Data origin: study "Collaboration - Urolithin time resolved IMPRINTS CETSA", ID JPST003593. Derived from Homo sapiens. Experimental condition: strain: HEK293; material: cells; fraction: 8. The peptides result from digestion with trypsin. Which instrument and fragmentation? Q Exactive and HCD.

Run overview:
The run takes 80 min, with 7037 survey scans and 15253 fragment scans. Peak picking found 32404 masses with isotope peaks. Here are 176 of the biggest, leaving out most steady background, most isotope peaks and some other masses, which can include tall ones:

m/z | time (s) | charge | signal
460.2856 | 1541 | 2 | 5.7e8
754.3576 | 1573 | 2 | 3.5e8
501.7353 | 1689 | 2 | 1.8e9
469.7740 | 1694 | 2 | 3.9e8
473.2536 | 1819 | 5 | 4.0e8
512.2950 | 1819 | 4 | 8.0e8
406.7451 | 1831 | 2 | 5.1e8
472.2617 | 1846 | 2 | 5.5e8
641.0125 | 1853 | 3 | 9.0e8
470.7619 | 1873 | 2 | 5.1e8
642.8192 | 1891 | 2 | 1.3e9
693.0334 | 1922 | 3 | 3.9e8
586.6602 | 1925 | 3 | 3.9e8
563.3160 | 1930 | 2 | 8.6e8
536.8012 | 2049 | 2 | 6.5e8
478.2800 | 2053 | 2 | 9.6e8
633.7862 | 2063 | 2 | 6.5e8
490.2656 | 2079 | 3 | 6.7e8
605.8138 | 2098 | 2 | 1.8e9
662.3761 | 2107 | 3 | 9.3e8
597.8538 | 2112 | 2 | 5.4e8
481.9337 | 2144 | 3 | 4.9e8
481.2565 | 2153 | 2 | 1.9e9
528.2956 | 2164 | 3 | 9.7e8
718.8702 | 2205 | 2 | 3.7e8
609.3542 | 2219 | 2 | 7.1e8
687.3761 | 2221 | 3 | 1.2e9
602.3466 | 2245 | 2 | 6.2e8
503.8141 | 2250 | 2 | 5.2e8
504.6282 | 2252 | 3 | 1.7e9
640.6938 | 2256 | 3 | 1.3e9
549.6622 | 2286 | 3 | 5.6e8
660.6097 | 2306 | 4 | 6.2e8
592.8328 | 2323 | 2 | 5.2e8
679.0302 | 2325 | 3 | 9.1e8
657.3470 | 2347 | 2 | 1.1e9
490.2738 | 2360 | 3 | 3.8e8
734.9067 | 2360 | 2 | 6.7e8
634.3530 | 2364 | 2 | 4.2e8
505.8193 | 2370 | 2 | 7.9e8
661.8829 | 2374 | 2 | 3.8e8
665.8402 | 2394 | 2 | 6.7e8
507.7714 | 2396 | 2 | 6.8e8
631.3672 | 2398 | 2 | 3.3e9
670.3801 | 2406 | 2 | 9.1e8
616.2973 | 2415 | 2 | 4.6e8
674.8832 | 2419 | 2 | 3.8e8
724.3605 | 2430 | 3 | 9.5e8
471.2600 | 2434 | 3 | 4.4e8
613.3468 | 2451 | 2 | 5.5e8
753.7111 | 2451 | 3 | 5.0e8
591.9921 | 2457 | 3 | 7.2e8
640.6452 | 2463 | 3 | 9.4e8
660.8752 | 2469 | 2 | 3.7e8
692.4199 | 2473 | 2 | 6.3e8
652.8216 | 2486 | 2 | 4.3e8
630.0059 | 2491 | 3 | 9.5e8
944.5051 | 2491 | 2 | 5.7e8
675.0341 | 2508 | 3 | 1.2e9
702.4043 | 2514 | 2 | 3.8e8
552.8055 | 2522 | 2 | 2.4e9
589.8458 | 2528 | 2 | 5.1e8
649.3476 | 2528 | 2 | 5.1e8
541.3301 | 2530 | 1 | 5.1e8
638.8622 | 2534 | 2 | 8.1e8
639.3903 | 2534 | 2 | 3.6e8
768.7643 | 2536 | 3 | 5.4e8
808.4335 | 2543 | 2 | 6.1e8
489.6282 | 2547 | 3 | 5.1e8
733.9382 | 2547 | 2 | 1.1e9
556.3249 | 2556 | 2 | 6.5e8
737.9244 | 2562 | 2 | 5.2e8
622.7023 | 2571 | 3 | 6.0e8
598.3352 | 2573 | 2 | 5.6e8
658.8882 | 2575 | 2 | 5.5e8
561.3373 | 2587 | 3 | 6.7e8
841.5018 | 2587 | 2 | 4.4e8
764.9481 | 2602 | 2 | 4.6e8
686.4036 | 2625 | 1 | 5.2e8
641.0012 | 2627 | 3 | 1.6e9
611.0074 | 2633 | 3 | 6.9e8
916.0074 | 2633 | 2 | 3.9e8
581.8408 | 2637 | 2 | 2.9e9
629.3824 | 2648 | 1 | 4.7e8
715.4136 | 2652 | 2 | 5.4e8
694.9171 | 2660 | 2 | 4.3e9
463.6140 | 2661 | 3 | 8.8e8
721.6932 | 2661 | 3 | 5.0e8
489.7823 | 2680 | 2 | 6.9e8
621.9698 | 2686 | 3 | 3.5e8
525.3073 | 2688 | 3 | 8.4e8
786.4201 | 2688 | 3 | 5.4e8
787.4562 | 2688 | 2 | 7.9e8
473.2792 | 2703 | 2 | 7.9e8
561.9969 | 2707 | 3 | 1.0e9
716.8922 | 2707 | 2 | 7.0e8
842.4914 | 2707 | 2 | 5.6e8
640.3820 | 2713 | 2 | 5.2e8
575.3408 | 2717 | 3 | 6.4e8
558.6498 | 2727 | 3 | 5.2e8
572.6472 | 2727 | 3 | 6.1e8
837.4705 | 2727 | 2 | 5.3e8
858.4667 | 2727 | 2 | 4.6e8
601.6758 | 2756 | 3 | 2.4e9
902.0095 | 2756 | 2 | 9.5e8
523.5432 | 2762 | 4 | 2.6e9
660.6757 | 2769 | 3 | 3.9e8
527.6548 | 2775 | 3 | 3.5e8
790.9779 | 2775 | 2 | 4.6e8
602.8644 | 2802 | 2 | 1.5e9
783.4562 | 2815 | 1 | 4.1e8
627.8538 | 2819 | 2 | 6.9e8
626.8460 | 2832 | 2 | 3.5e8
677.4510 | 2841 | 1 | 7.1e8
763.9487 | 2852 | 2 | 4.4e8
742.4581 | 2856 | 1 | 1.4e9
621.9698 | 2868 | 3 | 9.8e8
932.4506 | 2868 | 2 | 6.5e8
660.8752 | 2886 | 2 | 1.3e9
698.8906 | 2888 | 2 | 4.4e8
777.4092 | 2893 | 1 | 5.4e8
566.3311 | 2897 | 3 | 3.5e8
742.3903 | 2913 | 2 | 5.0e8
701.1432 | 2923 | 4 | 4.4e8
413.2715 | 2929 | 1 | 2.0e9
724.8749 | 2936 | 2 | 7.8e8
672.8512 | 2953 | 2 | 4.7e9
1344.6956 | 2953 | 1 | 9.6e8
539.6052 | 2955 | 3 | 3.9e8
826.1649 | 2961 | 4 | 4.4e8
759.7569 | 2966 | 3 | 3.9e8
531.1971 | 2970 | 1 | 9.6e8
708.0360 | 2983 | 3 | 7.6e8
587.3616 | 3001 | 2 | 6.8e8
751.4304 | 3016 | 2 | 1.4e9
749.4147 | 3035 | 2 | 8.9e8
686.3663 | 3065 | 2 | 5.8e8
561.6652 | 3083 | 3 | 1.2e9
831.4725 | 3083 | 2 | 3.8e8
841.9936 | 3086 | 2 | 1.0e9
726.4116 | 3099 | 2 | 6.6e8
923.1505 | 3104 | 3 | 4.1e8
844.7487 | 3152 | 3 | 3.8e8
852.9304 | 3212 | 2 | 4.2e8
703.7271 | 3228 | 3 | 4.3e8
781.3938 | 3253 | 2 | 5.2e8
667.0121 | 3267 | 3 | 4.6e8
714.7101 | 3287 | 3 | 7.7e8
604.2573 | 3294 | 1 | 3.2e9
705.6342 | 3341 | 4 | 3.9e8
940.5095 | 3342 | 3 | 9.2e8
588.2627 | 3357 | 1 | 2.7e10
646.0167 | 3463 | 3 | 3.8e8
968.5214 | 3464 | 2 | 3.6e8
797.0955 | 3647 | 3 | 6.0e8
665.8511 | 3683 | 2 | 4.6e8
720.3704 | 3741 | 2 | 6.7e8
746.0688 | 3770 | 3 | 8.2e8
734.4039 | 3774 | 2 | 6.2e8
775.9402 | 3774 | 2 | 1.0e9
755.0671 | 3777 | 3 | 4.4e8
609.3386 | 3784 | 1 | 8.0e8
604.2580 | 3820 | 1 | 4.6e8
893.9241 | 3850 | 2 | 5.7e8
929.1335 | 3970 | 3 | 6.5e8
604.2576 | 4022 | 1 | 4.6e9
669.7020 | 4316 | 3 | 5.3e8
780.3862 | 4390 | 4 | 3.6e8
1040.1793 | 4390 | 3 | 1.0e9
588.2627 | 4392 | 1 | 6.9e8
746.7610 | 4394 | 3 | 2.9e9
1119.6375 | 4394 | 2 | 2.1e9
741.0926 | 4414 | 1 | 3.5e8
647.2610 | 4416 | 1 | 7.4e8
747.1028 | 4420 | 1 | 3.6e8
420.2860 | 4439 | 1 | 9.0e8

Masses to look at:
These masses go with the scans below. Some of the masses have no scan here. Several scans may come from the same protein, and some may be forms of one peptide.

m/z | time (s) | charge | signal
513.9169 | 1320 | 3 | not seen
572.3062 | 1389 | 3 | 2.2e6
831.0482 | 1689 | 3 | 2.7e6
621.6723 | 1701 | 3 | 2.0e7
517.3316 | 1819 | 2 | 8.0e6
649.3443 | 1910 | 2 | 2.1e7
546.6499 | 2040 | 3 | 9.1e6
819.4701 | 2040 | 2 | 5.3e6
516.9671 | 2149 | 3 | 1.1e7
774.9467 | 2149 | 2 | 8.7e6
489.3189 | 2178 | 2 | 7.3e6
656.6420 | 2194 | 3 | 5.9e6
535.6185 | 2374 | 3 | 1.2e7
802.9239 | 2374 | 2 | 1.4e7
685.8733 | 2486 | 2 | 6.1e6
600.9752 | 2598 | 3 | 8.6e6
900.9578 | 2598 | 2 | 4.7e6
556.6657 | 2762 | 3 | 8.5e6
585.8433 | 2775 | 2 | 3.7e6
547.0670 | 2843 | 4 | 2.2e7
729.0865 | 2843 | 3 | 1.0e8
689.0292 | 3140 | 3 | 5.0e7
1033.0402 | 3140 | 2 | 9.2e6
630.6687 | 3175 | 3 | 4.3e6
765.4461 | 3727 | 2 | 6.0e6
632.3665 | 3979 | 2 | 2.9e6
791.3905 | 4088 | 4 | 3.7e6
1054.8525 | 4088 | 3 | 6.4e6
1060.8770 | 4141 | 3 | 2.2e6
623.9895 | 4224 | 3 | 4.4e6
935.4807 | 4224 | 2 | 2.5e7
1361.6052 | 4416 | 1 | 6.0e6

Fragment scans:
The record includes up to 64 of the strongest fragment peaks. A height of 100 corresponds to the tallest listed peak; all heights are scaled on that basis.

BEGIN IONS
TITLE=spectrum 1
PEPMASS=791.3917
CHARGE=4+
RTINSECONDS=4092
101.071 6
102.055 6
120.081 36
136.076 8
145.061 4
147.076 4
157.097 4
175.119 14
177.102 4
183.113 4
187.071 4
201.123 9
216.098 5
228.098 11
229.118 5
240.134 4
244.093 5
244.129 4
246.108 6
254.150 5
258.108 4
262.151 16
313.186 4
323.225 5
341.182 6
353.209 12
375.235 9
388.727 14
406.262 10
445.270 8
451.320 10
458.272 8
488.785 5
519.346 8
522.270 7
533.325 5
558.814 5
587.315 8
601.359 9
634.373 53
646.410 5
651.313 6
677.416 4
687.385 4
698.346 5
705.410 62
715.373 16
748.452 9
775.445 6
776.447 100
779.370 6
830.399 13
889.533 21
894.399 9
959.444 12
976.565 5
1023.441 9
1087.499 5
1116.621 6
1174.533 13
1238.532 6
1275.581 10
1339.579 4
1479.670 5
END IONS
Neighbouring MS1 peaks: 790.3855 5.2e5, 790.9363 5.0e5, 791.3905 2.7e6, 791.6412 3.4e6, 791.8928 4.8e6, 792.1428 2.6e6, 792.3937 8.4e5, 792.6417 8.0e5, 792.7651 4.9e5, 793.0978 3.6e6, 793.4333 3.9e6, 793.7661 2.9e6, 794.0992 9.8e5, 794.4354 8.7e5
Explained peaks: 175.12 y1 | 262.15 y2 | 375.24 y3 | 522.27 y4 | 651.31 y5 | 779.37 y6 | 894.40 y7 | 1023.44 y8 | 1238.53 y10 | 1339.58 y11 | 406.26 b1 | 519.35 b2 | 634.37 b3 | 705.41 b4 | 776.45 b5 | 889.53 b6 | 976.57 b7 | 458.27 y4-CH4SO | 587.32 y5-CH4SO | 715.37 y6-CH4SO | 830.40 y7-CH4SO | 959.44 y8-CH4SO | 1087.50 y9-CH4SO | 1174.53 y10-CH4SO | 1275.58 y11-CH4SO | 1479.67 y13-CH4SO | 1116.62 b9-H2O | 677.42 a4 | 748.45 a5 | 145.06 int(SG) | 157.10 int(GV) | 183.11 int(LS-H2O) | 187.07 int(DA) | 201.12 int(LS) | 216.10 int(SQ) | 228.10 int(SGT-H2O) | 229.12 int(LD) | 244.09 int(DQ) | 244.13 int(SGV) | 246.11 int(SGT) | 258.11 int(QE) | 101.07 imm. Q | 102.06 imm. E | 120.08 imm. F
Call: [TMTpro]-TLDAALSGTLSGVEGFTSQEDQEM[Oxidation]LSR (prob. 99%)

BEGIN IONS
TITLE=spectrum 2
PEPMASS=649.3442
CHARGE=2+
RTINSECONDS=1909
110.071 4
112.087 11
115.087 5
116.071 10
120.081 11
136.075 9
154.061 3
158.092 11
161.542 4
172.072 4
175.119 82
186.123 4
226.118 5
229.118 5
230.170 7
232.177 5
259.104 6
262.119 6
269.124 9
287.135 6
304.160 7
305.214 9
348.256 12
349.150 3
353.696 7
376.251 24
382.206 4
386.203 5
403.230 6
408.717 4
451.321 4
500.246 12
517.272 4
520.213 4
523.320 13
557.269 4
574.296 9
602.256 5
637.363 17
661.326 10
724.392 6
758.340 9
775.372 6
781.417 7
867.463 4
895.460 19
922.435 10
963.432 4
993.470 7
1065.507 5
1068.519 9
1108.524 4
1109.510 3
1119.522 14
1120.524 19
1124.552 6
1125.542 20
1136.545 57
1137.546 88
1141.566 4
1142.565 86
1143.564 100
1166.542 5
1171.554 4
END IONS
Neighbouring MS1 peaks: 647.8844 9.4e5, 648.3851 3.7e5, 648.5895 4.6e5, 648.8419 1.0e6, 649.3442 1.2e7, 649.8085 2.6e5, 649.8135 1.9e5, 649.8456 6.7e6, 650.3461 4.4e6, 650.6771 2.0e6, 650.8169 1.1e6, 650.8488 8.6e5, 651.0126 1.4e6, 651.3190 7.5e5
Explained peaks: 175.12 y1 | 304.16 y2 | 403.23 y3 | 517.27 y4 | 574.30 y5 | 661.33 y6 | 775.37 y7 | 922.44 y8 | 376.25 b1 | 523.32 b2 | 637.36 b3 | 724.39 b4 | 781.42 b5 | 895.46 b6 | 158.09 y1-NH3 | 287.14 y2-NH3 | 386.20 y3-NH3 | 500.25 y4-NH3 | 557.27 y5-NH3 | 758.34 y7-NH3 | 348.26 a1 | 867.46 a6 | 259.10 int(NSG) | 349.15 int(FNS) | 112.09 imm. R-NH3 | 120.08 imm. F | 305.21 tag ion
Call: [TMTpro]-AFNSGNVER (prob. 99%)

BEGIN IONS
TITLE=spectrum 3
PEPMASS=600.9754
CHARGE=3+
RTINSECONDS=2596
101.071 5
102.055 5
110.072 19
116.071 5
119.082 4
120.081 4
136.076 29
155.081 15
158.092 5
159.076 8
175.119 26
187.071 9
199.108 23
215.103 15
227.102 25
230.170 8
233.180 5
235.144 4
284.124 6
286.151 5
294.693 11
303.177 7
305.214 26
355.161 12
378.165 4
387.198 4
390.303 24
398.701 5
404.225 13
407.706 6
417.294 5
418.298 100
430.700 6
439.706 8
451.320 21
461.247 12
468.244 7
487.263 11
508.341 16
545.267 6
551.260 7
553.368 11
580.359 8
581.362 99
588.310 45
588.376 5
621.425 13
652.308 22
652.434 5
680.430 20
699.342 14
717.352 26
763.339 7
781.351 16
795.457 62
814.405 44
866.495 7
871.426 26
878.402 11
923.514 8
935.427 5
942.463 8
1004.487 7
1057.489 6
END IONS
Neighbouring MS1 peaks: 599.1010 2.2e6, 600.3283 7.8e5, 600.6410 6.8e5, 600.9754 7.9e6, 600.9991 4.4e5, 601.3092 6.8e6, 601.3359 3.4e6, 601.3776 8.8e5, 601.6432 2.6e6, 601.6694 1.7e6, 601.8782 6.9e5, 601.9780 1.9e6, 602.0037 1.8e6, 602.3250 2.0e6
Explained peaks: 175.12 y1 | 303.18 y2 | 404.23 y3 | 551.26 y4 | 652.31 y5 | 781.35 y6 | 878.40 y7 | 439.71 y7²⁺ | 935.43 y8 | 418.30 b1 | 581.36 b2 | 680.43 b3 | 795.46 b4 | 866.50 b5 | 923.51 b6 | 158.09 y1-NH3 | 286.15 y2-NH3 | 387.20 y3-NH3 | 487.26 y4-CH4SO | 588.31 y5-CH4SO | 717.35 y6-CH4SO | 763.34 y6-H2O | 814.41 y7-CH4SO | 407.71 y7-CH4SO²⁺ | 430.70 y7-H2O²⁺ | 871.43 y8-CH4SO | 942.46 y9-CH4SO | 1057.49 y10-CH4SO | 390.30 a1 | 553.37 a2 | 652.43 a3 | 155.08 int(GP) | 159.08 int(DA-CO) | 187.07 int(DA) | 199.11 int(PE-CO) | 215.10 int(VD) | 227.10 int(PE) | 284.12 int(GPE) | 355.16 int(AGPE) | 378.17 int(YVD) | 101.07 imm. Q | 102.06 imm. E | 136.08 imm. Y | 305.21 tag ion
Call: [TMTpro]-LYVDAGPETM[Oxidation]TQR (prob. 99%)

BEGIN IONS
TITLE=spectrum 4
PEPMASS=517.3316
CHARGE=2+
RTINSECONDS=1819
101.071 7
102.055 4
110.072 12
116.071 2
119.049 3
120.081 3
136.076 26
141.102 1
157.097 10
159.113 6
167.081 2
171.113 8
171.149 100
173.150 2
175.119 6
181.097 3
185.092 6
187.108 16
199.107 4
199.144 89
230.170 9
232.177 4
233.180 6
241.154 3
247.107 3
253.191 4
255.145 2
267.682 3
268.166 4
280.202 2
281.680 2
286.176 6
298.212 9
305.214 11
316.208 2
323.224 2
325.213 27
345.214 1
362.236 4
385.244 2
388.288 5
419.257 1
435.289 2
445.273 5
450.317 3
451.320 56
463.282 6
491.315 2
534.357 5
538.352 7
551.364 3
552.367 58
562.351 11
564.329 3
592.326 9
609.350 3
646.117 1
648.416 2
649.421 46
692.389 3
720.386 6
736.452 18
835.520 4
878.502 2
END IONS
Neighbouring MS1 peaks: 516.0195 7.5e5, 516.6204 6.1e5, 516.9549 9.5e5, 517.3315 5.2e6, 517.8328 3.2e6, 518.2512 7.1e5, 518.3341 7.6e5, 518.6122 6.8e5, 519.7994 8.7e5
Explained peaks: 451.32 y1 | 552.37 y2 | 649.42 y3 | 736.45 y4 | 835.52 y5 | 199.14 b2 | 298.21 b3 | 385.24 b4 | 534.36 y2-H2O | 280.20 b3-H2O | 171.15 a2 | 157.10 int(SP-CO) | 159.11 int(VS-CO) | 167.08 int(SP-H2O) | 171.11 int(PT-CO) | 181.10 int(PT-H2O) | 185.09 int(SP) | 187.11 int(VS) | 199.11 int(PT) | 268.17 int(VVS-H2O) | 286.18 int(VVS) | 305.21 tag ion
Call: VVVSPTK[TMTpro] (prob. 98%)

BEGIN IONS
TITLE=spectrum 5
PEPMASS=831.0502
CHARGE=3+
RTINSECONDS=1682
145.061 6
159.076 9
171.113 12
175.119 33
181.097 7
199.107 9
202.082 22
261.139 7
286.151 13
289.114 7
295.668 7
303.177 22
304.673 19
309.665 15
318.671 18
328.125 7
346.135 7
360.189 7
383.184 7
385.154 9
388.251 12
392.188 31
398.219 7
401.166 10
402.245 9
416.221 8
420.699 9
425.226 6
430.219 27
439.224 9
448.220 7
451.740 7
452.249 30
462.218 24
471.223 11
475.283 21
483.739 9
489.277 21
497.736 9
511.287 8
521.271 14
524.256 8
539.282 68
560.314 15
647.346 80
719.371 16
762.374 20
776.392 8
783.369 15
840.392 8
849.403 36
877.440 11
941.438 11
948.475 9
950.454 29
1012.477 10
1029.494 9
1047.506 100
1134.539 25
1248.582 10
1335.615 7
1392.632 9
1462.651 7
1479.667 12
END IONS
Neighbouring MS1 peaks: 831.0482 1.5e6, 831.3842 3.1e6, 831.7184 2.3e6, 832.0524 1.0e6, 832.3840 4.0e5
Explained peaks: 175.12 y1 | 303.18 y2 | 402.25 y3 | 489.28 y4 | 560.31 y5 | 647.35 y6 | 762.37 y7 | 849.40 y8 | 950.45 y9 | 1047.51 y10 | 524.26 y10²⁺ | 1134.54 y11 | 1248.58 y12 | 1335.62 y13 | 1392.63 y14 | 1479.67 y15 | 452.25 b1 | 539.28 b2 | 783.37 b4 | 840.39 b5 | 941.44 b6 | 1012.48 b7 | 286.15 y2-NH3 | 1029.49 y10-H2O | 1462.65 y15-NH3 | 475.28 b2-CH4SO | 521.27 b2-H2O | 719.37 b4-CH4SO | 776.39 b5-CH4SO | 877.44 b6-CH4SO | 948.48 b7-CH4SO | 511.29 a2 | 145.06 int(SG) | 159.08 int(GT) | 171.11 int(PT-CO) | 181.10 int(PT-H2O) | 199.11 int(PT) | 202.08 int(SN) | 289.11 int(SNS) | 346.14 int(SGSN) | 401.17 int(PTSD)
Call: [TMTpro]-M[Oxidation]SPM[Oxidation]GTASGSNSPTSDSASVQR (prob. 99%)

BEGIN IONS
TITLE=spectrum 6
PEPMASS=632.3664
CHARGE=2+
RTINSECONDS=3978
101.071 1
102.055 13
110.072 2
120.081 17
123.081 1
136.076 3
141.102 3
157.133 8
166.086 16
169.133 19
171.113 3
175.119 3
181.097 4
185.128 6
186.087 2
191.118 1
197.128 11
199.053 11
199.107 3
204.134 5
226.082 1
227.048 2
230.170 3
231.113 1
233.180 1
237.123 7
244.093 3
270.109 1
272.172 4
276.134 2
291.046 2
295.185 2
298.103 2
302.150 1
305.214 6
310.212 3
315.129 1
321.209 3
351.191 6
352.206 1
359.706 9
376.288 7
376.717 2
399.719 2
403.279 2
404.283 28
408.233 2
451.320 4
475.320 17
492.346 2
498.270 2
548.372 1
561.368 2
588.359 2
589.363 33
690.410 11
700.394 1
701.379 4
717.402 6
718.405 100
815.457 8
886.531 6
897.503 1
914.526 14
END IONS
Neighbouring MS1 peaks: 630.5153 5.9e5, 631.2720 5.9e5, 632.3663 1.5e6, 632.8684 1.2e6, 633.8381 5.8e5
Explained peaks: 166.09 y1 | 237.12 y2 | 404.28 b1 | 475.32 b2 | 589.36 b3 | 718.41 b4 | 815.46 b5 | 914.53 b6 | 700.39 b4-H2O | 701.38 b4-NH3 | 897.50 b6-NH3 | 376.29 a1 | 561.37 a3 | 690.41 a4 | 886.53 a6 | 157.13 int(LA-CO) | 169.13 int(PV-CO) | 185.13 int(LA) | 186.09 int(AN) | 197.13 int(PV) | 226.08 int(NE-H2O) | 244.09 int(NE) | 310.21 int(PVL) | 315.13 int(ANE) | 102.06 imm. E | 120.08 imm. F | 305.21 tag ion
Call: [TMTpro]-VANEPVLAF (prob. 99%)

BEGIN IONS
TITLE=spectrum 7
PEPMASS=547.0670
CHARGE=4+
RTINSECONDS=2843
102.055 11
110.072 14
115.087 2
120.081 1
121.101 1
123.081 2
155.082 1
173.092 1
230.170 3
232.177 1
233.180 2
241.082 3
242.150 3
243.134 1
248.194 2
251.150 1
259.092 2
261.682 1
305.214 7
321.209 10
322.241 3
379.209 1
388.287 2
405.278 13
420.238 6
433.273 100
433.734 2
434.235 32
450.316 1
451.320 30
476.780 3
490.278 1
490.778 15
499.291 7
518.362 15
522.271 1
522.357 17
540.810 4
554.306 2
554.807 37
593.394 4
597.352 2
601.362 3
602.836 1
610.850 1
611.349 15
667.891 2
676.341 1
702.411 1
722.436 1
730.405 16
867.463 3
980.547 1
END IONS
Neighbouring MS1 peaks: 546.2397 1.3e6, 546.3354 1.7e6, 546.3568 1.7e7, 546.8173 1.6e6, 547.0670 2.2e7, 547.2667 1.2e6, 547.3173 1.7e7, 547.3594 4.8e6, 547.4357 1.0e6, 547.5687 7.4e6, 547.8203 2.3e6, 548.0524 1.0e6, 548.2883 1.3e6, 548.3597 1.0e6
Explained peaks: 451.32 y1 | 522.36 y2 | 261.68 y2²⁺ | 593.39 y3 | 722.44 y4 | 433.27 b1 | 601.36 b3 | 730.41 b4 | 867.46 b5 | 434.24 b5²⁺ | 980.55 b6 | 490.78 b6²⁺ | 554.81 b7²⁺ | 611.35 b8²⁺ | 667.89 b9²⁺ | 602.84 b8-NH3²⁺ | 405.28 a1 | 702.41 a4 | 241.08 int(EE-H2O) | 242.15 int(LQ) | 243.13 int(LE) | 251.15 int(HL) | 259.09 int(EE) | 379.21 int(HLQ) | 676.34 int(PAEHLQ) | 102.06 imm. E | 110.07 imm. H | 305.21 tag ion
Call: [TMTpro]-QPAEHLQLLEEAAK[TMTpro] (prob. 99%)

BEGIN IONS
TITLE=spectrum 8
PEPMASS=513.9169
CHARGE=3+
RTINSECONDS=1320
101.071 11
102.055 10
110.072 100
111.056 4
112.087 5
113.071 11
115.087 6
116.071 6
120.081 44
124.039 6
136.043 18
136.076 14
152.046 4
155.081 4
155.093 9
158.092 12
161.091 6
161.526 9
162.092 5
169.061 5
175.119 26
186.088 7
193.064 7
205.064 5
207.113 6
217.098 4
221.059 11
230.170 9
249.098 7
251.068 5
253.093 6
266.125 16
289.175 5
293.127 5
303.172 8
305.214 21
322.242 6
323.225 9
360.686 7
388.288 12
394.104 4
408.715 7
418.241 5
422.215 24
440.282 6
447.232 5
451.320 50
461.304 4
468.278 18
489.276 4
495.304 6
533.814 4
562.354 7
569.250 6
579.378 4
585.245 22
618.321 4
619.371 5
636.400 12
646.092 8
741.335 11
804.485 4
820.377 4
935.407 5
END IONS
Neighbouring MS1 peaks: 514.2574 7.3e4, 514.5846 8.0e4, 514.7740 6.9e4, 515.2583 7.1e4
Explained peaks: 175.12 y1 | 418.24 y4 | 489.28 y5 | 618.32 y6 | 820.38 y8 | 935.41 y9 | 468.28 b1 | 303.17 b2²⁺ | 360.69 b3²⁺ | 158.09 y1-NH3 | 440.28 a1 | 102.06 imm. E | 110.07 imm. H | 112.09 imm. R-NH3 | 136.08 imm. Y | 305.21 tag ion
Call: [TMTpro]-YHDSDEATAAR (prob. 99%)

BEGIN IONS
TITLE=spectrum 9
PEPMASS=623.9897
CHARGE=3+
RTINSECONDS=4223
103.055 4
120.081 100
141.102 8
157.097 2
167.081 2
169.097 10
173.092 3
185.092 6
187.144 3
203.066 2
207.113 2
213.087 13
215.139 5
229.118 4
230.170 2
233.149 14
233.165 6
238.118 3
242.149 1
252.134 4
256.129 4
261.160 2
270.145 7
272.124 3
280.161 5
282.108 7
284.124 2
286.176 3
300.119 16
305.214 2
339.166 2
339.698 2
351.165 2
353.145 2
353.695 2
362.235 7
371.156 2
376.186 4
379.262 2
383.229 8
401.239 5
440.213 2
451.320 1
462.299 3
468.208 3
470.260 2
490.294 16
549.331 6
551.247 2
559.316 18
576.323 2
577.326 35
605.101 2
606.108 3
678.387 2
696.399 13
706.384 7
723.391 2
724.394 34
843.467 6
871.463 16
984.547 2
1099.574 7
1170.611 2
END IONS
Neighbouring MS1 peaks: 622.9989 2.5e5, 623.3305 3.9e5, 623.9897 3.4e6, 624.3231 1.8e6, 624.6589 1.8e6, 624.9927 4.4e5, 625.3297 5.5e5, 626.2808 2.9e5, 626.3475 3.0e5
Explained peaks: 233.15 y2 | 401.24 y4 | 362.24 b1 | 490.29 b2 | 577.33 b3 | 724.39 b4 | 871.46 b5 | 984.55 b6 | 1099.57 b7 | 1170.61 b8 | 215.14 y2-H2O | 286.18 y3-H2O | 383.23 y4-H2O | 470.26 y5-H2O | 559.32 b3-H2O | 706.38 b4-H2O | 462.30 a2 | 549.33 a3 | 696.40 a4 | 843.47 a5 | 141.10 int(AP-CO) | 157.10 int(SP-CO) | 167.08 int(SP-H2O) | 169.10 int(AP) | 173.09 int(AT) | 185.09 int(SP) | 203.07 int(DS) | 213.09 int(PD) | 229.12 int(ID) | 233.17 int(FI-CO) | 238.12 int(SPA-H2O) | 252.13 int(PAT-H2O) | 256.13 int(SPA) | 261.16 int(FI) | 270.15 int(PAT) | 282.11 int(PDS-H2O) | 284.12 int(DAP) | 300.12 int(PDS) | 371.16 int(APDS) | 376.19 int(FID) | 468.21 int(PDSPA) | 120.08 imm. F | 305.21 tag ion
Call: [TMTpro]-GQSFFIDAPDSPATL (prob. 99%)

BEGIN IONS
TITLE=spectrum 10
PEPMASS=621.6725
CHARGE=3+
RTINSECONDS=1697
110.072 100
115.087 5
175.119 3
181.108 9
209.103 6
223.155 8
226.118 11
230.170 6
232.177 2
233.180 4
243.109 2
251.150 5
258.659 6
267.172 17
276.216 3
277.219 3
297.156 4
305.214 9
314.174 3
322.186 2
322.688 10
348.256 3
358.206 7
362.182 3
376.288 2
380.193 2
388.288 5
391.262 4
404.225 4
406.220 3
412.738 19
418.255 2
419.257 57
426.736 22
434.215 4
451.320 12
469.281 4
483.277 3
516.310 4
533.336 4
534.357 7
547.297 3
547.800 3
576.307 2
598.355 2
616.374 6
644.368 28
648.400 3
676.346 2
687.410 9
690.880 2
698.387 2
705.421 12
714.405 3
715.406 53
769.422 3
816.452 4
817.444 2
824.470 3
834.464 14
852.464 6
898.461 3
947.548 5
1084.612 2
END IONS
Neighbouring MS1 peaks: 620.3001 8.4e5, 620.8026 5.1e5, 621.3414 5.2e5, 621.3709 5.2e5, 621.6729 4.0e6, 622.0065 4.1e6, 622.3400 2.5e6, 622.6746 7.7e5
Explained peaks: 451.32 y1 | 598.36 y2 | 769.42 y4 | 898.46 y5 | 419.26 b1 | 516.31 b2 | 644.37 b3 | 715.41 b4 | 852.46 b5 | 426.74 b5²⁺ | 483.28 b6²⁺ | 547.80 b7²⁺ | 576.31 b8²⁺ | 534.36 y2-CH4SO | 648.40 y3-CH4SO | 705.42 y4-CH4SO | 834.46 y5-CH4SO | 947.55 y6-CH4SO | 1084.61 y7-CH4SO | 391.26 a1 | 616.37 a3 | 687.41 a4 | 824.47 a5 | 181.11 int(AH-CO) | 209.10 int(AH) | 223.16 int(HI-CO) | 226.12 int(PQ) | 251.15 int(HI) | 297.16 int(PQA) | 322.19 int(AHI) | 362.18 int(HIE-H2O) | 380.19 int(HIE) | 434.22 int(PQAH) | 547.30 int(PQAHI) | 110.07 imm. H | 305.21 tag ion
Call: [TMTpro]-NPQAHIEGNM[Oxidation]K[TMTpro] (prob. 99%)

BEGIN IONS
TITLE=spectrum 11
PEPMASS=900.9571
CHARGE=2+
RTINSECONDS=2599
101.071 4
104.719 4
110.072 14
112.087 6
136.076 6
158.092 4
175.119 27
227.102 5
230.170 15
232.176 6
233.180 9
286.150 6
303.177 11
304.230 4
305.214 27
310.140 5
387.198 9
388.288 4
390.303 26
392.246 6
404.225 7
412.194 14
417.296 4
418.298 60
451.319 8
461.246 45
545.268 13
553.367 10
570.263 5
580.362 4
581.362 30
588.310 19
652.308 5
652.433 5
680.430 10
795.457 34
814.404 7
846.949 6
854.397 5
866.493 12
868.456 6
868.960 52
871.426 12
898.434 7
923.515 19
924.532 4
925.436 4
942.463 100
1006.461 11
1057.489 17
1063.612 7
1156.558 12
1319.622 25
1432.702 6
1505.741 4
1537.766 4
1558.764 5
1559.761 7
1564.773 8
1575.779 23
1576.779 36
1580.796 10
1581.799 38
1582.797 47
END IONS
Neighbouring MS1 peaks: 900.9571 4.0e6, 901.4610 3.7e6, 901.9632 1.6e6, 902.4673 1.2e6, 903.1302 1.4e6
Same neutral mass as scan 3, in a different charge state and at about the same time. The peaks in common include that scan's b3, b4, b5, b6, y1, y2, y3 and y5.
Explained peaks: 175.12 y1 | 303.18 y2 | 404.23 y3 | 652.31 y5 | 1006.46 y9 | 418.30 b1 | 581.36 b2 | 680.43 b3 | 795.46 b4 | 866.49 b5 | 923.52 b6 | 158.09 y1-NH3 | 286.15 y2-NH3 | 387.20 y3-NH3 | 588.31 y5-CH4SO | 814.40 y7-CH4SO | 871.43 y8-CH4SO | 942.46 y9-CH4SO | 1057.49 y10-CH4SO | 1156.56 y11-CH4SO | 1319.62 y12-CH4SO | 390.30 a1 | 553.37 a2 | 652.43 a3 | 868.96 precursor-CH4SO²⁺ | 101.07 imm. Q | 112.09 imm. R-NH3 | 136.08 imm. Y | 305.21 tag ion
Call: [TMTpro]-LYVDAGPETM[Oxidation]TQR (prob. 99%)

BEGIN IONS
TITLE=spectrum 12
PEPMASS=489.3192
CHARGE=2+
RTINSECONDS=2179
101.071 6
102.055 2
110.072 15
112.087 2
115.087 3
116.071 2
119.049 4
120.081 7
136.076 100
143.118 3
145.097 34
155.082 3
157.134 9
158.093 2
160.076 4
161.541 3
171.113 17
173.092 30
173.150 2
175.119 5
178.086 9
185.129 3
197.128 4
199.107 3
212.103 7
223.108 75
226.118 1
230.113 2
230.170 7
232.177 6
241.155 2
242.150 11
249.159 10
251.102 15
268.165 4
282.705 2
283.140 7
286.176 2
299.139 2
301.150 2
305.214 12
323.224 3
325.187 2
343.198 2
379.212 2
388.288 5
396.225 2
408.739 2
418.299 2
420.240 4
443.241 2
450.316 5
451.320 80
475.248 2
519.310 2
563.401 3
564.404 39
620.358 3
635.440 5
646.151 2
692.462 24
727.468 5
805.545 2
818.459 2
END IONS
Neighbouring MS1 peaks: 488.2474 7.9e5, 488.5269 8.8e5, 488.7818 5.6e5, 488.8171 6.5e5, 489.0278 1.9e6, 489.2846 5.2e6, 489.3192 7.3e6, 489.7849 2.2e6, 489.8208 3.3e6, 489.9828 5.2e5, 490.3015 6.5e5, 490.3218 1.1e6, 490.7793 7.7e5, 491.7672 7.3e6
Explained peaks: 451.32 y1 | 564.40 y2 | 635.44 y3 | 692.46 y4 | 805.55 y5 | 173.09 b2 | 286.18 b3 | 343.20 b4 | 155.08 b2-H2O | 268.17 b3-H2O | 325.19 b4-H2O | 396.23 b5-H2O | 145.10 a2 | 242.15 int(AIG) | 305.21 tag ion
Call: TAIGALK[TMTpro] (prob. 98%)

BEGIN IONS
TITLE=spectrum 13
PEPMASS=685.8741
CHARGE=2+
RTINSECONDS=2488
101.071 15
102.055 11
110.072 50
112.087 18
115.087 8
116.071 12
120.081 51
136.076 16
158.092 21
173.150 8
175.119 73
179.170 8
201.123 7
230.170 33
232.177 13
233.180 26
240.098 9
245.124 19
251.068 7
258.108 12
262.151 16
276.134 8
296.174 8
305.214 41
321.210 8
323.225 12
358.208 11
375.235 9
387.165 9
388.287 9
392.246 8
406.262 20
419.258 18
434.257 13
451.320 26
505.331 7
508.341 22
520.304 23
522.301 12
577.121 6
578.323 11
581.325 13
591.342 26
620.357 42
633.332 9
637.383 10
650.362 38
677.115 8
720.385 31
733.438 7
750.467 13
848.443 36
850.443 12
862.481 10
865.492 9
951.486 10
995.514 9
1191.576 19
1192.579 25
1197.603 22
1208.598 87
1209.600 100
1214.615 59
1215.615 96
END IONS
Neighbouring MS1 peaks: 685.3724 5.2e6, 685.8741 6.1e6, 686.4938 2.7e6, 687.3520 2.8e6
Explained peaks: 175.12 y1 | 262.15 y2 | 375.24 y3 | 522.30 y4 | 650.36 y5 | 850.44 y7 | 951.49 y8 | 419.26 b1 | 520.30 b2 | 591.34 b3 | 720.39 b4 | 848.44 b5 | 995.51 b6 | 158.09 y1-NH3 | 245.12 y2-NH3 | 358.21 y3-NH3 | 633.33 y5-NH3 | 101.07 imm. Q | 102.06 imm. E | 112.09 imm. R-NH3 | 120.08 imm. F | 305.21 tag ion
Call: [TMTpro]-NTAEQFLSR selected as M+1 (prob. 99%)

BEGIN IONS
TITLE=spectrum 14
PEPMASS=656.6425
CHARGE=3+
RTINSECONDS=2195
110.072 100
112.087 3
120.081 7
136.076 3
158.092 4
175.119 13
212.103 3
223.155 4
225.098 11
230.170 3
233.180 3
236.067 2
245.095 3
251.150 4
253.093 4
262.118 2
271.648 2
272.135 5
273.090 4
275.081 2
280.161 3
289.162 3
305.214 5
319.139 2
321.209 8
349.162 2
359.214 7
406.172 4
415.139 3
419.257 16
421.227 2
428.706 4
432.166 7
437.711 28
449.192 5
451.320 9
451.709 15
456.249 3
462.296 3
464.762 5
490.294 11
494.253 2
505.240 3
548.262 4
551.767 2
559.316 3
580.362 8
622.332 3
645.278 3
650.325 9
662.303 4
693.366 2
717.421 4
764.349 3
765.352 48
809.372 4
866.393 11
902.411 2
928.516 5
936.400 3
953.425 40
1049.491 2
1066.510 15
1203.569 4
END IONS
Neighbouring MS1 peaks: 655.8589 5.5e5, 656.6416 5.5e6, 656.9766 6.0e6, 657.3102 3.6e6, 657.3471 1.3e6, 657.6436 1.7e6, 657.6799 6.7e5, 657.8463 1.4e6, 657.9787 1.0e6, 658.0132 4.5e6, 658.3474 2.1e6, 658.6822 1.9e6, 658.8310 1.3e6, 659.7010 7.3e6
Explained peaks: 175.12 y1 | 289.16 y2 | 449.19 y3 | 225.10 y3²⁺ | 548.26 y4 | 662.30 y5 | 809.37 y6 | 866.39 y7 | 953.43 y8 | 1066.51 y9 | 1203.57 y10 | 419.26 b1 | 490.29 b2 | 650.33 b3 | 765.35 b4 | 902.41 b5 | 451.71 b5²⁺ | 551.77 b7²⁺ | 158.09 y1-NH3 | 272.14 y2-NH3 | 432.17 y3-NH3 | 645.28 y5-NH3 | 936.40 y8-NH3 | 1049.49 y9-NH3 | 462.30 a2 | 622.33 a3 | 223.16 int(HL-CO) | 251.15 int(HL) | 253.09 int(DH) | 262.12 int(FN) | 275.08 int(C[Carbamidomethyl]N) | 319.14 int(GFN) | 406.17 int(SGFN) | 110.07 imm. H | 112.09 imm. R-NH3 | 120.08 imm. F | 305.21 tag ion
Call: [TMTpro]-NAC[Carbamidomethyl]DHLSGFNVC[Carbamidomethyl]NR (prob. 99%)

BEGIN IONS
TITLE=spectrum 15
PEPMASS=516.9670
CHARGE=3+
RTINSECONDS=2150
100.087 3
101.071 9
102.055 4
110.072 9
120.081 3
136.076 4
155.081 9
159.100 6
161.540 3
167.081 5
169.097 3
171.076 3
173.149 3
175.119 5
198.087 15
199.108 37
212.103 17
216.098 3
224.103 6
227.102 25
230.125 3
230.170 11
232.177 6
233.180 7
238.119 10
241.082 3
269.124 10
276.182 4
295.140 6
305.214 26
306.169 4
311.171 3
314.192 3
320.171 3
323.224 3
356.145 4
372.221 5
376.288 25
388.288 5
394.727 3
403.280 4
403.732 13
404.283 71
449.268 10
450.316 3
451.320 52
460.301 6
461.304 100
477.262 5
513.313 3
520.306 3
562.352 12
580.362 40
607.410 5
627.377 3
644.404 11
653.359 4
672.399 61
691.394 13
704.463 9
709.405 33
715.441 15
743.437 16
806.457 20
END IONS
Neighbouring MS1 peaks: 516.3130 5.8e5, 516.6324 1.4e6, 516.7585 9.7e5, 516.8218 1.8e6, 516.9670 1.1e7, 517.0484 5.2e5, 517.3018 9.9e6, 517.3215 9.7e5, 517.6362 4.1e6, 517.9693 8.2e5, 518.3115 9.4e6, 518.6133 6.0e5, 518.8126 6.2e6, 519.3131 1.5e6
Explained peaks: 451.32 y1 | 580.36 y2 | 709.41 y3 | 806.46 y4 | 403.73 y4²⁺ | 404.28 b1 | 461.30 b2 | 672.40 b4 | 743.44 b5 | 562.35 y2-H2O | 691.39 y3-H2O | 394.73 y4-H2O²⁺ | 376.29 a1 | 644.40 a4 | 715.44 a5 | 155.08 int(GP) | 169.10 int(AP) | 199.11 int(PE-CO) | 212.10 int(PN) | 227.10 int(PE) | 269.12 int(GPN) | 356.15 int(PEE) | 102.06 imm. E | 305.21 tag ion
Call: [TMTpro]-VGPNAPEEK[TMTpro] (prob. 99%)

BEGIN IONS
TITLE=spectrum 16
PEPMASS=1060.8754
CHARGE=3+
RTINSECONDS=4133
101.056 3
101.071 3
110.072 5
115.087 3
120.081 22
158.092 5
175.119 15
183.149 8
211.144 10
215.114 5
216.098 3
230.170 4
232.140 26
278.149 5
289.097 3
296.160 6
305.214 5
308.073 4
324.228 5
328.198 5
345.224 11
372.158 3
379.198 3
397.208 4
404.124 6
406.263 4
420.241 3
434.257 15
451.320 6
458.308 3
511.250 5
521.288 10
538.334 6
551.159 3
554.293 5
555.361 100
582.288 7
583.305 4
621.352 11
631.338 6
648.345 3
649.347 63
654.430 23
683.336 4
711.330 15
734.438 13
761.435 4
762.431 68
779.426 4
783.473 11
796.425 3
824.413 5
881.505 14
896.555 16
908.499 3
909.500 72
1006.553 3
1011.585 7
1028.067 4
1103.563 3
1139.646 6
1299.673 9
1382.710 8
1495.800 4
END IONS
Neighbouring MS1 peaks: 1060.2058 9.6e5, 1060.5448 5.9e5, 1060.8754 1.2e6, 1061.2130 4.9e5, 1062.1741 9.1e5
Explained peaks: 175.12 y1 | 232.14 y2 | 345.22 y3 | 458.31 y4 | 555.36 y5 | 654.43 y6 | 783.47 y7 | 896.56 y8 | 1011.59 y9 | 1139.65 y10 | 1299.67 y11 | 434.26 b1 | 521.29 b2 | 649.35 b3 | 762.43 b4 | 909.50 b5 | 1006.55 b6 | 158.09 y1-NH3 | 215.11 y2-NH3 | 328.20 y3-NH3 | 538.33 y5-NH3 | 1382.71 y12-CH4SO | 1495.80 y13-CH4SO | 631.34 b3-H2O | 406.26 a1 | 621.35 a3 | 734.44 a4 | 881.51 a5 | 183.15 int(PL-CO) | 211.14 int(PL) | 216.10 int(SQ) | 278.15 int(PPT-H2O) | 289.10 int(C[Carbamidomethyl]Q) | 296.16 int(PPT) | 308.07 int(M[Oxidation]C[Carbamidomethyl]) | 324.23 int(PLL) | 397.21 int(PPTT) | 404.12 int(C[Carbamidomethyl]QD) | 511.25 int(PPTTGG) | 551.16 int(M[Oxidation]C[Carbamidomethyl]QD) | 101.07 imm. Q | 120.08 imm. F | 305.21 tag ion
Call: [TMTpro]-ESQIFPPTTGGAELM[Oxidation]C[Carbamidomethyl]QDLEVPLLGR selected as M+2 (prob. 99%)

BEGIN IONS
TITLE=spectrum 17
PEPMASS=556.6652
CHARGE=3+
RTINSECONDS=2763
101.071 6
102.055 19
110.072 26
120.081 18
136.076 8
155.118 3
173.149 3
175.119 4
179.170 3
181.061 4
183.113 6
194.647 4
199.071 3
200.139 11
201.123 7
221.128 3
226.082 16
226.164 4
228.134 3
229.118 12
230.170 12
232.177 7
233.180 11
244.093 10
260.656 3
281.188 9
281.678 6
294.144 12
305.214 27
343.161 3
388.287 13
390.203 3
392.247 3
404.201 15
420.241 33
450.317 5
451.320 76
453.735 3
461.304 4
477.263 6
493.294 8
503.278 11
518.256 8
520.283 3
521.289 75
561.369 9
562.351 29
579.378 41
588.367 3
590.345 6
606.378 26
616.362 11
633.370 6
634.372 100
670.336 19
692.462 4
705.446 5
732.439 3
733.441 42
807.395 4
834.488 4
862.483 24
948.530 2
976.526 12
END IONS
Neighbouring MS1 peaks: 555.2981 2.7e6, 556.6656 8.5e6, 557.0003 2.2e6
Explained peaks: 451.32 y1 | 226.16 y1²⁺ | 579.38 y2 | 692.46 y3 | 420.24 b1 | 521.29 b2 | 634.37 b3 | 733.44 b4 | 862.48 b5 | 976.53 b6 | 561.37 y2-H2O | 562.35 y2-NH3 | 281.68 y2-NH3²⁺ | 503.28 b2-H2O | 616.36 b3-H2O | 392.25 a1 | 493.29 a2 | 606.38 a3 | 705.45 a4 | 948.53 a6 | 834.49 precursor²⁺ | 200.14 int(NI-CO) | 201.12 int(VE-CO) | 226.08 int(EN-H2O) | 228.13 int(NI) | 229.12 int(VE) | 244.09 int(EN) | 343.16 int(VEN) | 101.07 imm. Q | 102.06 imm. E | 305.21 tag ion
Call: [TMTpro]-DTIVENIQK[TMTpro] (prob. 99%)

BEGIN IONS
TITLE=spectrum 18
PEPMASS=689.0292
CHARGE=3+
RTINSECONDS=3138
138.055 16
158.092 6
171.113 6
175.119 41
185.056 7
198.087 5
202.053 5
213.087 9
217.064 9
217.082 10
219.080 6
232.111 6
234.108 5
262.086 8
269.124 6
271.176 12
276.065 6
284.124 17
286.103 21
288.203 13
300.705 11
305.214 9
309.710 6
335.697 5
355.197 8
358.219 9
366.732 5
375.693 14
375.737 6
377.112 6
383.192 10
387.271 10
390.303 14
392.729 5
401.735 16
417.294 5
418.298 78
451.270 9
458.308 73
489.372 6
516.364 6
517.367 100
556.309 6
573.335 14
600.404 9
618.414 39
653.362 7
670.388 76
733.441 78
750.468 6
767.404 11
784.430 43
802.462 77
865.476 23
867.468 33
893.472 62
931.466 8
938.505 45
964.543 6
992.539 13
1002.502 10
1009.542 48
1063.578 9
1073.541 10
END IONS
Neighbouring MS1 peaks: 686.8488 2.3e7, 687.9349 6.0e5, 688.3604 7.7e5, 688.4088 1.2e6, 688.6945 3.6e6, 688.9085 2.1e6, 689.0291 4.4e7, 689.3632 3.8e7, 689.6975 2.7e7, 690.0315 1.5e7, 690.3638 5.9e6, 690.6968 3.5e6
Explained peaks: 175.12 y1 | 288.20 y2 | 387.27 y3 | 458.31 y4 | 573.34 y5 | 670.39 y6 | 335.70 y6²⁺ | 784.43 y7 | 931.47 y8 | 1002.50 y9 | 1073.54 y10 | 418.30 b1 | 517.37 b2 | 618.41 b3 | 733.44 b4 | 893.47 b5 | 992.54 b6 | 1063.58 b7 | 158.09 y1-NH3 | 271.18 y2-NH3 | 556.31 y5-NH3 | 653.36 y6-NH3 | 767.40 y7-NH3 | 867.47 y8-CH4SO | 938.51 y9-CH4SO | 1009.54 y10-CH4SO | 600.40 b3-H2O | 390.30 a1 | 489.37 a2 | 865.48 a5 | 964.54 a6 | 171.11 int(VA) | 213.09 int(PD) | 217.08 int(TD) | 219.08 int(AM[Oxidation]) | 262.09 int(M[Oxidation]N) | 276.07 int(DC[Carbamidomethyl]) | 284.12 int(PDA) | 377.11 int(TDC[Carbamidomethyl]) | 383.19 int(PDAV) | 305.21 tag ion
Call: [TMTpro]-LVTDC[Carbamidomethyl]VAAM[Oxidation]NPDAVLR (prob. 99%)

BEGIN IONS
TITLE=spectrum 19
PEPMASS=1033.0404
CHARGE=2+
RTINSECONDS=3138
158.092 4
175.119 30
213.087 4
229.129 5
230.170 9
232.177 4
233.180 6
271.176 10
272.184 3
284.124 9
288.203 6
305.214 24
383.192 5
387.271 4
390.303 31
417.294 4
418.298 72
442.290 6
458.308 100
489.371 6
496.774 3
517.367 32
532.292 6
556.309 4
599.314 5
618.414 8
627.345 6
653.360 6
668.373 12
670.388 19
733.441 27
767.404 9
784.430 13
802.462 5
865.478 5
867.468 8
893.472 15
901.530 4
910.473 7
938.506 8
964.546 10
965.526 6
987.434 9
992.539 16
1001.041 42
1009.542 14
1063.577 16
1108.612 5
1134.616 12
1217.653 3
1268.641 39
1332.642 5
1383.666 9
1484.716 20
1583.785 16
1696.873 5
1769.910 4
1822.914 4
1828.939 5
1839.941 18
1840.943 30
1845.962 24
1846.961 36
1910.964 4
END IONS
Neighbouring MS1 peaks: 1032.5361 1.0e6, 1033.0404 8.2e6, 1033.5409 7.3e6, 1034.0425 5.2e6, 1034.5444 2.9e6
The same neutral mass as scan 18, in a different charge state and at about the same time. Shared peaks include scan 18's b6, b7, y1, y2, y3, y4, y6 and y7.
Explained peaks: 175.12 y1 | 288.20 y2 | 387.27 y3 | 458.31 y4 | 670.39 y6 | 784.43 y7 | 1332.64 y12 | 418.30 b1 | 517.37 b2 | 618.41 b3 | 733.44 b4 | 893.47 b5 | 992.54 b6 | 1063.58 b7 | 1134.62 b8 | 158.09 y1-NH3 | 271.18 y2-NH3 | 556.31 y5-NH3 | 653.36 y6-NH3 | 767.40 y7-NH3 | 867.47 y8-CH4SO | 938.51 y9-CH4SO | 1009.54 y10-CH4SO | 1108.61 y11-CH4SO | 1268.64 y12-CH4SO | 1383.67 y13-CH4SO | 1484.72 y14-CH4SO | 1583.79 y15-CH4SO | 1217.65 b9-CH4SO | 390.30 a1 | 489.37 a2 | 865.48 a5 | 964.55 a6 | 1001.04 precursor-CH4SO²⁺ | 213.09 int(PD) | 284.12 int(PDA) | 383.19 int(PDAV) | 305.21 tag ion
Call: [TMTpro]-LVTDC[Carbamidomethyl]VAAM[Oxidation]NPDAVLR (prob. 99%)

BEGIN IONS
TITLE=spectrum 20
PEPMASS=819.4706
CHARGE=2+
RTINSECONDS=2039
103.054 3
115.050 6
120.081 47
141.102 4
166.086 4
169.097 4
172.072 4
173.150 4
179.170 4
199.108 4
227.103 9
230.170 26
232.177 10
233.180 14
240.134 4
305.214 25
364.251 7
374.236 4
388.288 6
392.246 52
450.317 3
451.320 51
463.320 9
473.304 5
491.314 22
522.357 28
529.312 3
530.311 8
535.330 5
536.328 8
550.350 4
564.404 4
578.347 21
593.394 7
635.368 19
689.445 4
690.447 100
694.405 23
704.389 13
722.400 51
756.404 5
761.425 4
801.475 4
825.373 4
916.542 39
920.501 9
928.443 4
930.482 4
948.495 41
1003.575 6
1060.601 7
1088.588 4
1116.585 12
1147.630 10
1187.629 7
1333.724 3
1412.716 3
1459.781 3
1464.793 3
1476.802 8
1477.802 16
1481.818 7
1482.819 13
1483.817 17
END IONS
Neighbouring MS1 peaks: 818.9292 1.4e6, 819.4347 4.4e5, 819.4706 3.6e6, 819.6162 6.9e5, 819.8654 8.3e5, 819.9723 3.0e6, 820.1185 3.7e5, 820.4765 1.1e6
Explained peaks: 451.32 y1 | 522.36 y2 | 593.39 y3 | 690.45 y4 | 916.54 y6 | 1003.58 y7 | 1060.60 y8 | 1147.63 y9 | 392.25 b1 | 491.31 b2 | 578.35 b3 | 635.37 b4 | 722.40 b5 | 948.50 b7 | 1116.59 b9 | 1187.63 b10 | 801.48 y5-H2O | 473.30 b2-H2O | 704.39 b5-H2O | 930.48 b7-H2O | 364.25 a1 | 463.32 a2 | 550.35 a3 | 694.41 a5 | 920.50 a7 | 1088.59 a9 | 141.10 int(PA-CO) | 169.10 int(PA) | 199.11 int(PE-CO) | 227.10 int(PE) | 240.13 int(PAA) | 305.21 tag ion
Call: [TMTpro]-SVSGSPEPAAK[TMTpro] (prob. 99%)

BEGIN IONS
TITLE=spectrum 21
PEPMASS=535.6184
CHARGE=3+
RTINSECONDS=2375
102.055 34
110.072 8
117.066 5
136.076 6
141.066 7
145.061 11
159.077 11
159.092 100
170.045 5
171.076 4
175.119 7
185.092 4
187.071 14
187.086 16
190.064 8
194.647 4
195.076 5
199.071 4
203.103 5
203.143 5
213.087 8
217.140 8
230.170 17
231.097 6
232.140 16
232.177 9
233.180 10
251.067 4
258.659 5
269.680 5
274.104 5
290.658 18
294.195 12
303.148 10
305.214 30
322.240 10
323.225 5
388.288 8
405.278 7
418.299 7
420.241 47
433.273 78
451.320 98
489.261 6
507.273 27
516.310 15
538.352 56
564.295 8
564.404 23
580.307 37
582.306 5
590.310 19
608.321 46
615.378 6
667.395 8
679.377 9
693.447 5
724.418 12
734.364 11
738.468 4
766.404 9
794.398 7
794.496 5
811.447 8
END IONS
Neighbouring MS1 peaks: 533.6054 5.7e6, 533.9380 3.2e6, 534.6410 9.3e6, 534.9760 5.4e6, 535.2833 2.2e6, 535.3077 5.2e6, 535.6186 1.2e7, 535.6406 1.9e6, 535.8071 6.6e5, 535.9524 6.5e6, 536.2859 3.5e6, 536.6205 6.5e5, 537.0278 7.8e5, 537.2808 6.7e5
Explained peaks: 451.32 y1 | 538.35 y2 | 269.68 y2²⁺ | 667.40 y3 | 724.42 y4 | 811.45 y5 | 420.24 b1 | 507.27 b2 | 608.32 b3 | 794.40 b4 | 489.26 b2-H2O | 590.31 b3-H2O | 766.40 a4 | 117.07 int(SG-CO) | 145.06 int(SG) | 159.08 int(GE-CO) | 187.07 int(GE) | 274.10 int(SGE) | 102.06 imm. E | 159.09 imm. W | 305.21 tag ion
Call: [TMTpro]-N[Deamidated]STWSGESK[TMTpro] (prob. 99%)

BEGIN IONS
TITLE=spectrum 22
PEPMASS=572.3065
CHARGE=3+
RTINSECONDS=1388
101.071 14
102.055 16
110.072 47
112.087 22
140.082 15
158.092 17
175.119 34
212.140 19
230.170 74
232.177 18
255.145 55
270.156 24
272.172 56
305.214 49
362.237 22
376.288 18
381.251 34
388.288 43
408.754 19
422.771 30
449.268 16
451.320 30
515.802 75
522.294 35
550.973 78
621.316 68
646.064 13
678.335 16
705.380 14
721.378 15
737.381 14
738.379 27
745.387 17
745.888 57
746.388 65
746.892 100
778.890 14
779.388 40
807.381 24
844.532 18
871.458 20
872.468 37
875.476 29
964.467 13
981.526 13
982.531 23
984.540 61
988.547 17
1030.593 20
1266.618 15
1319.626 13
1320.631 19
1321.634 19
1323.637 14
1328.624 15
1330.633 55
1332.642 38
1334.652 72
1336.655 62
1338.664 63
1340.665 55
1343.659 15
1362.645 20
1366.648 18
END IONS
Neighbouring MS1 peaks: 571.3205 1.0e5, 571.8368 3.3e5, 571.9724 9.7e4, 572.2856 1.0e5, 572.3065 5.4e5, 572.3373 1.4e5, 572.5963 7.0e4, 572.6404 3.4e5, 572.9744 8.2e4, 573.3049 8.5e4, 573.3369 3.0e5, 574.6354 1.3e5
Explained peaks: 175.12 y1 | 272.17 y2 | 381.25 y4²⁺ | 362.24 b1 | 449.27 b2 | 621.32 b4 | 678.34 b5 | 807.38 b6 | 158.09 y1-NH3 | 255.15 y2-NH3 | 844.53 y5-CH4SO | 1030.59 y7-CH4SO | 1336.66 y10-NH3 | 779.39 a6 | 550.97 precursor-CH4SO³⁺ | 102.06 imm. E | 112.09 imm. R-NH3 | 305.21 tag ion
Call: [TMTpro]-GSGDGEM[Oxidation]GK[TMTpro]PR (prob. 99%)

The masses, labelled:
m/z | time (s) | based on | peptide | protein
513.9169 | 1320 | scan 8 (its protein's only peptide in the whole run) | [TMTpro]-YHDSDEATAAR | DCTD (rests on one peptide)
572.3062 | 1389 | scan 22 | [TMTpro]-GSGDGEM[Oxidation]GK[TMTpro]PR | GMDS
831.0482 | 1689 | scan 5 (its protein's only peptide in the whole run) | [TMTpro]-M[Oxidation]SPM[Oxidation]GTASGSNSPTSDSASVQR | ZFAND5 (rests on one peptide)
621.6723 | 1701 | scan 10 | [TMTpro]-NPQAHIEGNM[Oxidation]K[TMTpro] | GMDS
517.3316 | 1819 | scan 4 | VVVSPTK[TMTpro] | NCL
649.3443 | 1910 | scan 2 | [TMTpro]-AFNSGNVER | PSMD13
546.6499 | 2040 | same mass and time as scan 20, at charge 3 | [TMTpro]-SVSGSPEPAAK[TMTpro] | SRRM1
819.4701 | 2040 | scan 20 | [TMTpro]-SVSGSPEPAAK[TMTpro] | SRRM1
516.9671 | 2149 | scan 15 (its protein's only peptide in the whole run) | [TMTpro]-VGPNAPEEK[TMTpro] | FMR1 (rests on one peptide)
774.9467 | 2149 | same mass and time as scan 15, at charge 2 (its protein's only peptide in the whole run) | [TMTpro]-VGPNAPEEK[TMTpro] | FMR1 (rests on one peptide)
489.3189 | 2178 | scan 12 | TAIGALK[TMTpro] | PSMD13
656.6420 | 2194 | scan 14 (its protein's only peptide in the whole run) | [TMTpro]-NAC[Carbamidomethyl]DHLSGFNVC[Carbamidomethyl]NR | SF3B6 (rests on one peptide)
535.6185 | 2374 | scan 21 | [TMTpro]-N[Deamidated]STWSGESK[TMTpro] | NCL
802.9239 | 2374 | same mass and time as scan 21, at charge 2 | [TMTpro]-N[Deamidated]STWSGESK[TMTpro] | NCL
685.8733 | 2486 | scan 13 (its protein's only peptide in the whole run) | [TMTpro]-NTAEQFLSR selected as M+1 | POLA1 (rests on one peptide)
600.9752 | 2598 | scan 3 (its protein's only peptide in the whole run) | [TMTpro]-LYVDAGPETM[Oxidation]TQR | AK1 (rests on one peptide)
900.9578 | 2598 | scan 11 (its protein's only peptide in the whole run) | [TMTpro]-LYVDAGPETM[Oxidation]TQR | AK1 (rests on one peptide)
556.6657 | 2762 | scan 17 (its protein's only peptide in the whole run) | [TMTpro]-DTIVENIQK[TMTpro] | POLA1 (rests on one peptide)
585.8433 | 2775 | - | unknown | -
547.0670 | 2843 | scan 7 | [TMTpro]-QPAEHLQLLEEAAK[TMTpro] | MCM5
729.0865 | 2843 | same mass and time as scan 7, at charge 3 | [TMTpro]-QPAEHLQLLEEAAK[TMTpro] | MCM5
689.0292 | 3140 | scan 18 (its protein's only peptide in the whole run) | [TMTpro]-LVTDC[Carbamidomethyl]VAAM[Oxidation]NPDAVLR | BPNT1 (rests on one peptide)
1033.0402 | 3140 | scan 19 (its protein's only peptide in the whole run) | [TMTpro]-LVTDC[Carbamidomethyl]VAAM[Oxidation]NPDAVLR | BPNT1 (rests on one peptide)
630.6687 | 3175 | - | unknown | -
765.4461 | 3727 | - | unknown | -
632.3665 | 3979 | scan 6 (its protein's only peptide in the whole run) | [TMTpro]-VANEPVLAF | ALDH4A1 (rests on one peptide)
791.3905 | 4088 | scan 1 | [TMTpro]-TLDAALSGTLSGVEGFTSQEDQEM[Oxidation]LSR | MCM5
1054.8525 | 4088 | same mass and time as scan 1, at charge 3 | [TMTpro]-TLDAALSGTLSGVEGFTSQEDQEM[Oxidation]LSR | MCM5
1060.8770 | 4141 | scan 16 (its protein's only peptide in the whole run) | [TMTpro]-ESQIFPPTTGGAELM[Oxidation]C[Carbamidomethyl]QDLEVPLLGR selected as M+2 | NUBP1 (rests on one peptide)
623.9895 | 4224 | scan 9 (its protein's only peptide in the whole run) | [TMTpro]-GQSFFIDAPDSPATL | NUBP1 (rests on one peptide)
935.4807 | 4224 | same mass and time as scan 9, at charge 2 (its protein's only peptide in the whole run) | [TMTpro]-GQSFFIDAPDSPATL | NUBP1 (rests on one peptide)
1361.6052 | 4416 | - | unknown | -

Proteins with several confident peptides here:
- Scans 1 and 7: 2 peptides of DNA replication licensing factor MCM5 (MCM5, P33992). These scans cover residues 91-104 and 648-674 of its 734 residues.
- Scans 2 and 12: 2 peptides of 26S proteasome non-ATPase regulatory subunit 13 (PSMD13, Q9UNM6). These scans cover residues 116-122 and 239-247 of its 376 residues.
- Scans 4 and 21: 2 peptides of Nucleolin (NCL, P19338). These scans cover residues 64-70 and 478-486 of its 710 residues.
- Scans 9 and 16: 2 peptides of Cytosolic Fe-S cluster assembly factor NUBP1 (NUBP1, P53384). These scans cover residues 241-266 and 280-294 of its 320 residues.
- Scans 10 and 22: 2 peptides of GDP-mannose 4,6 dehydratase (GMDS, O60547). These scans cover residues 13-23 and 71-81 of its 372 residues.
- Scans 13 and 17: 2 peptides of DNA polymerase alpha catalytic subunit (POLA1, P09884). These scans cover residues 1106-1114 and 1435-1443 of its 1462 residues.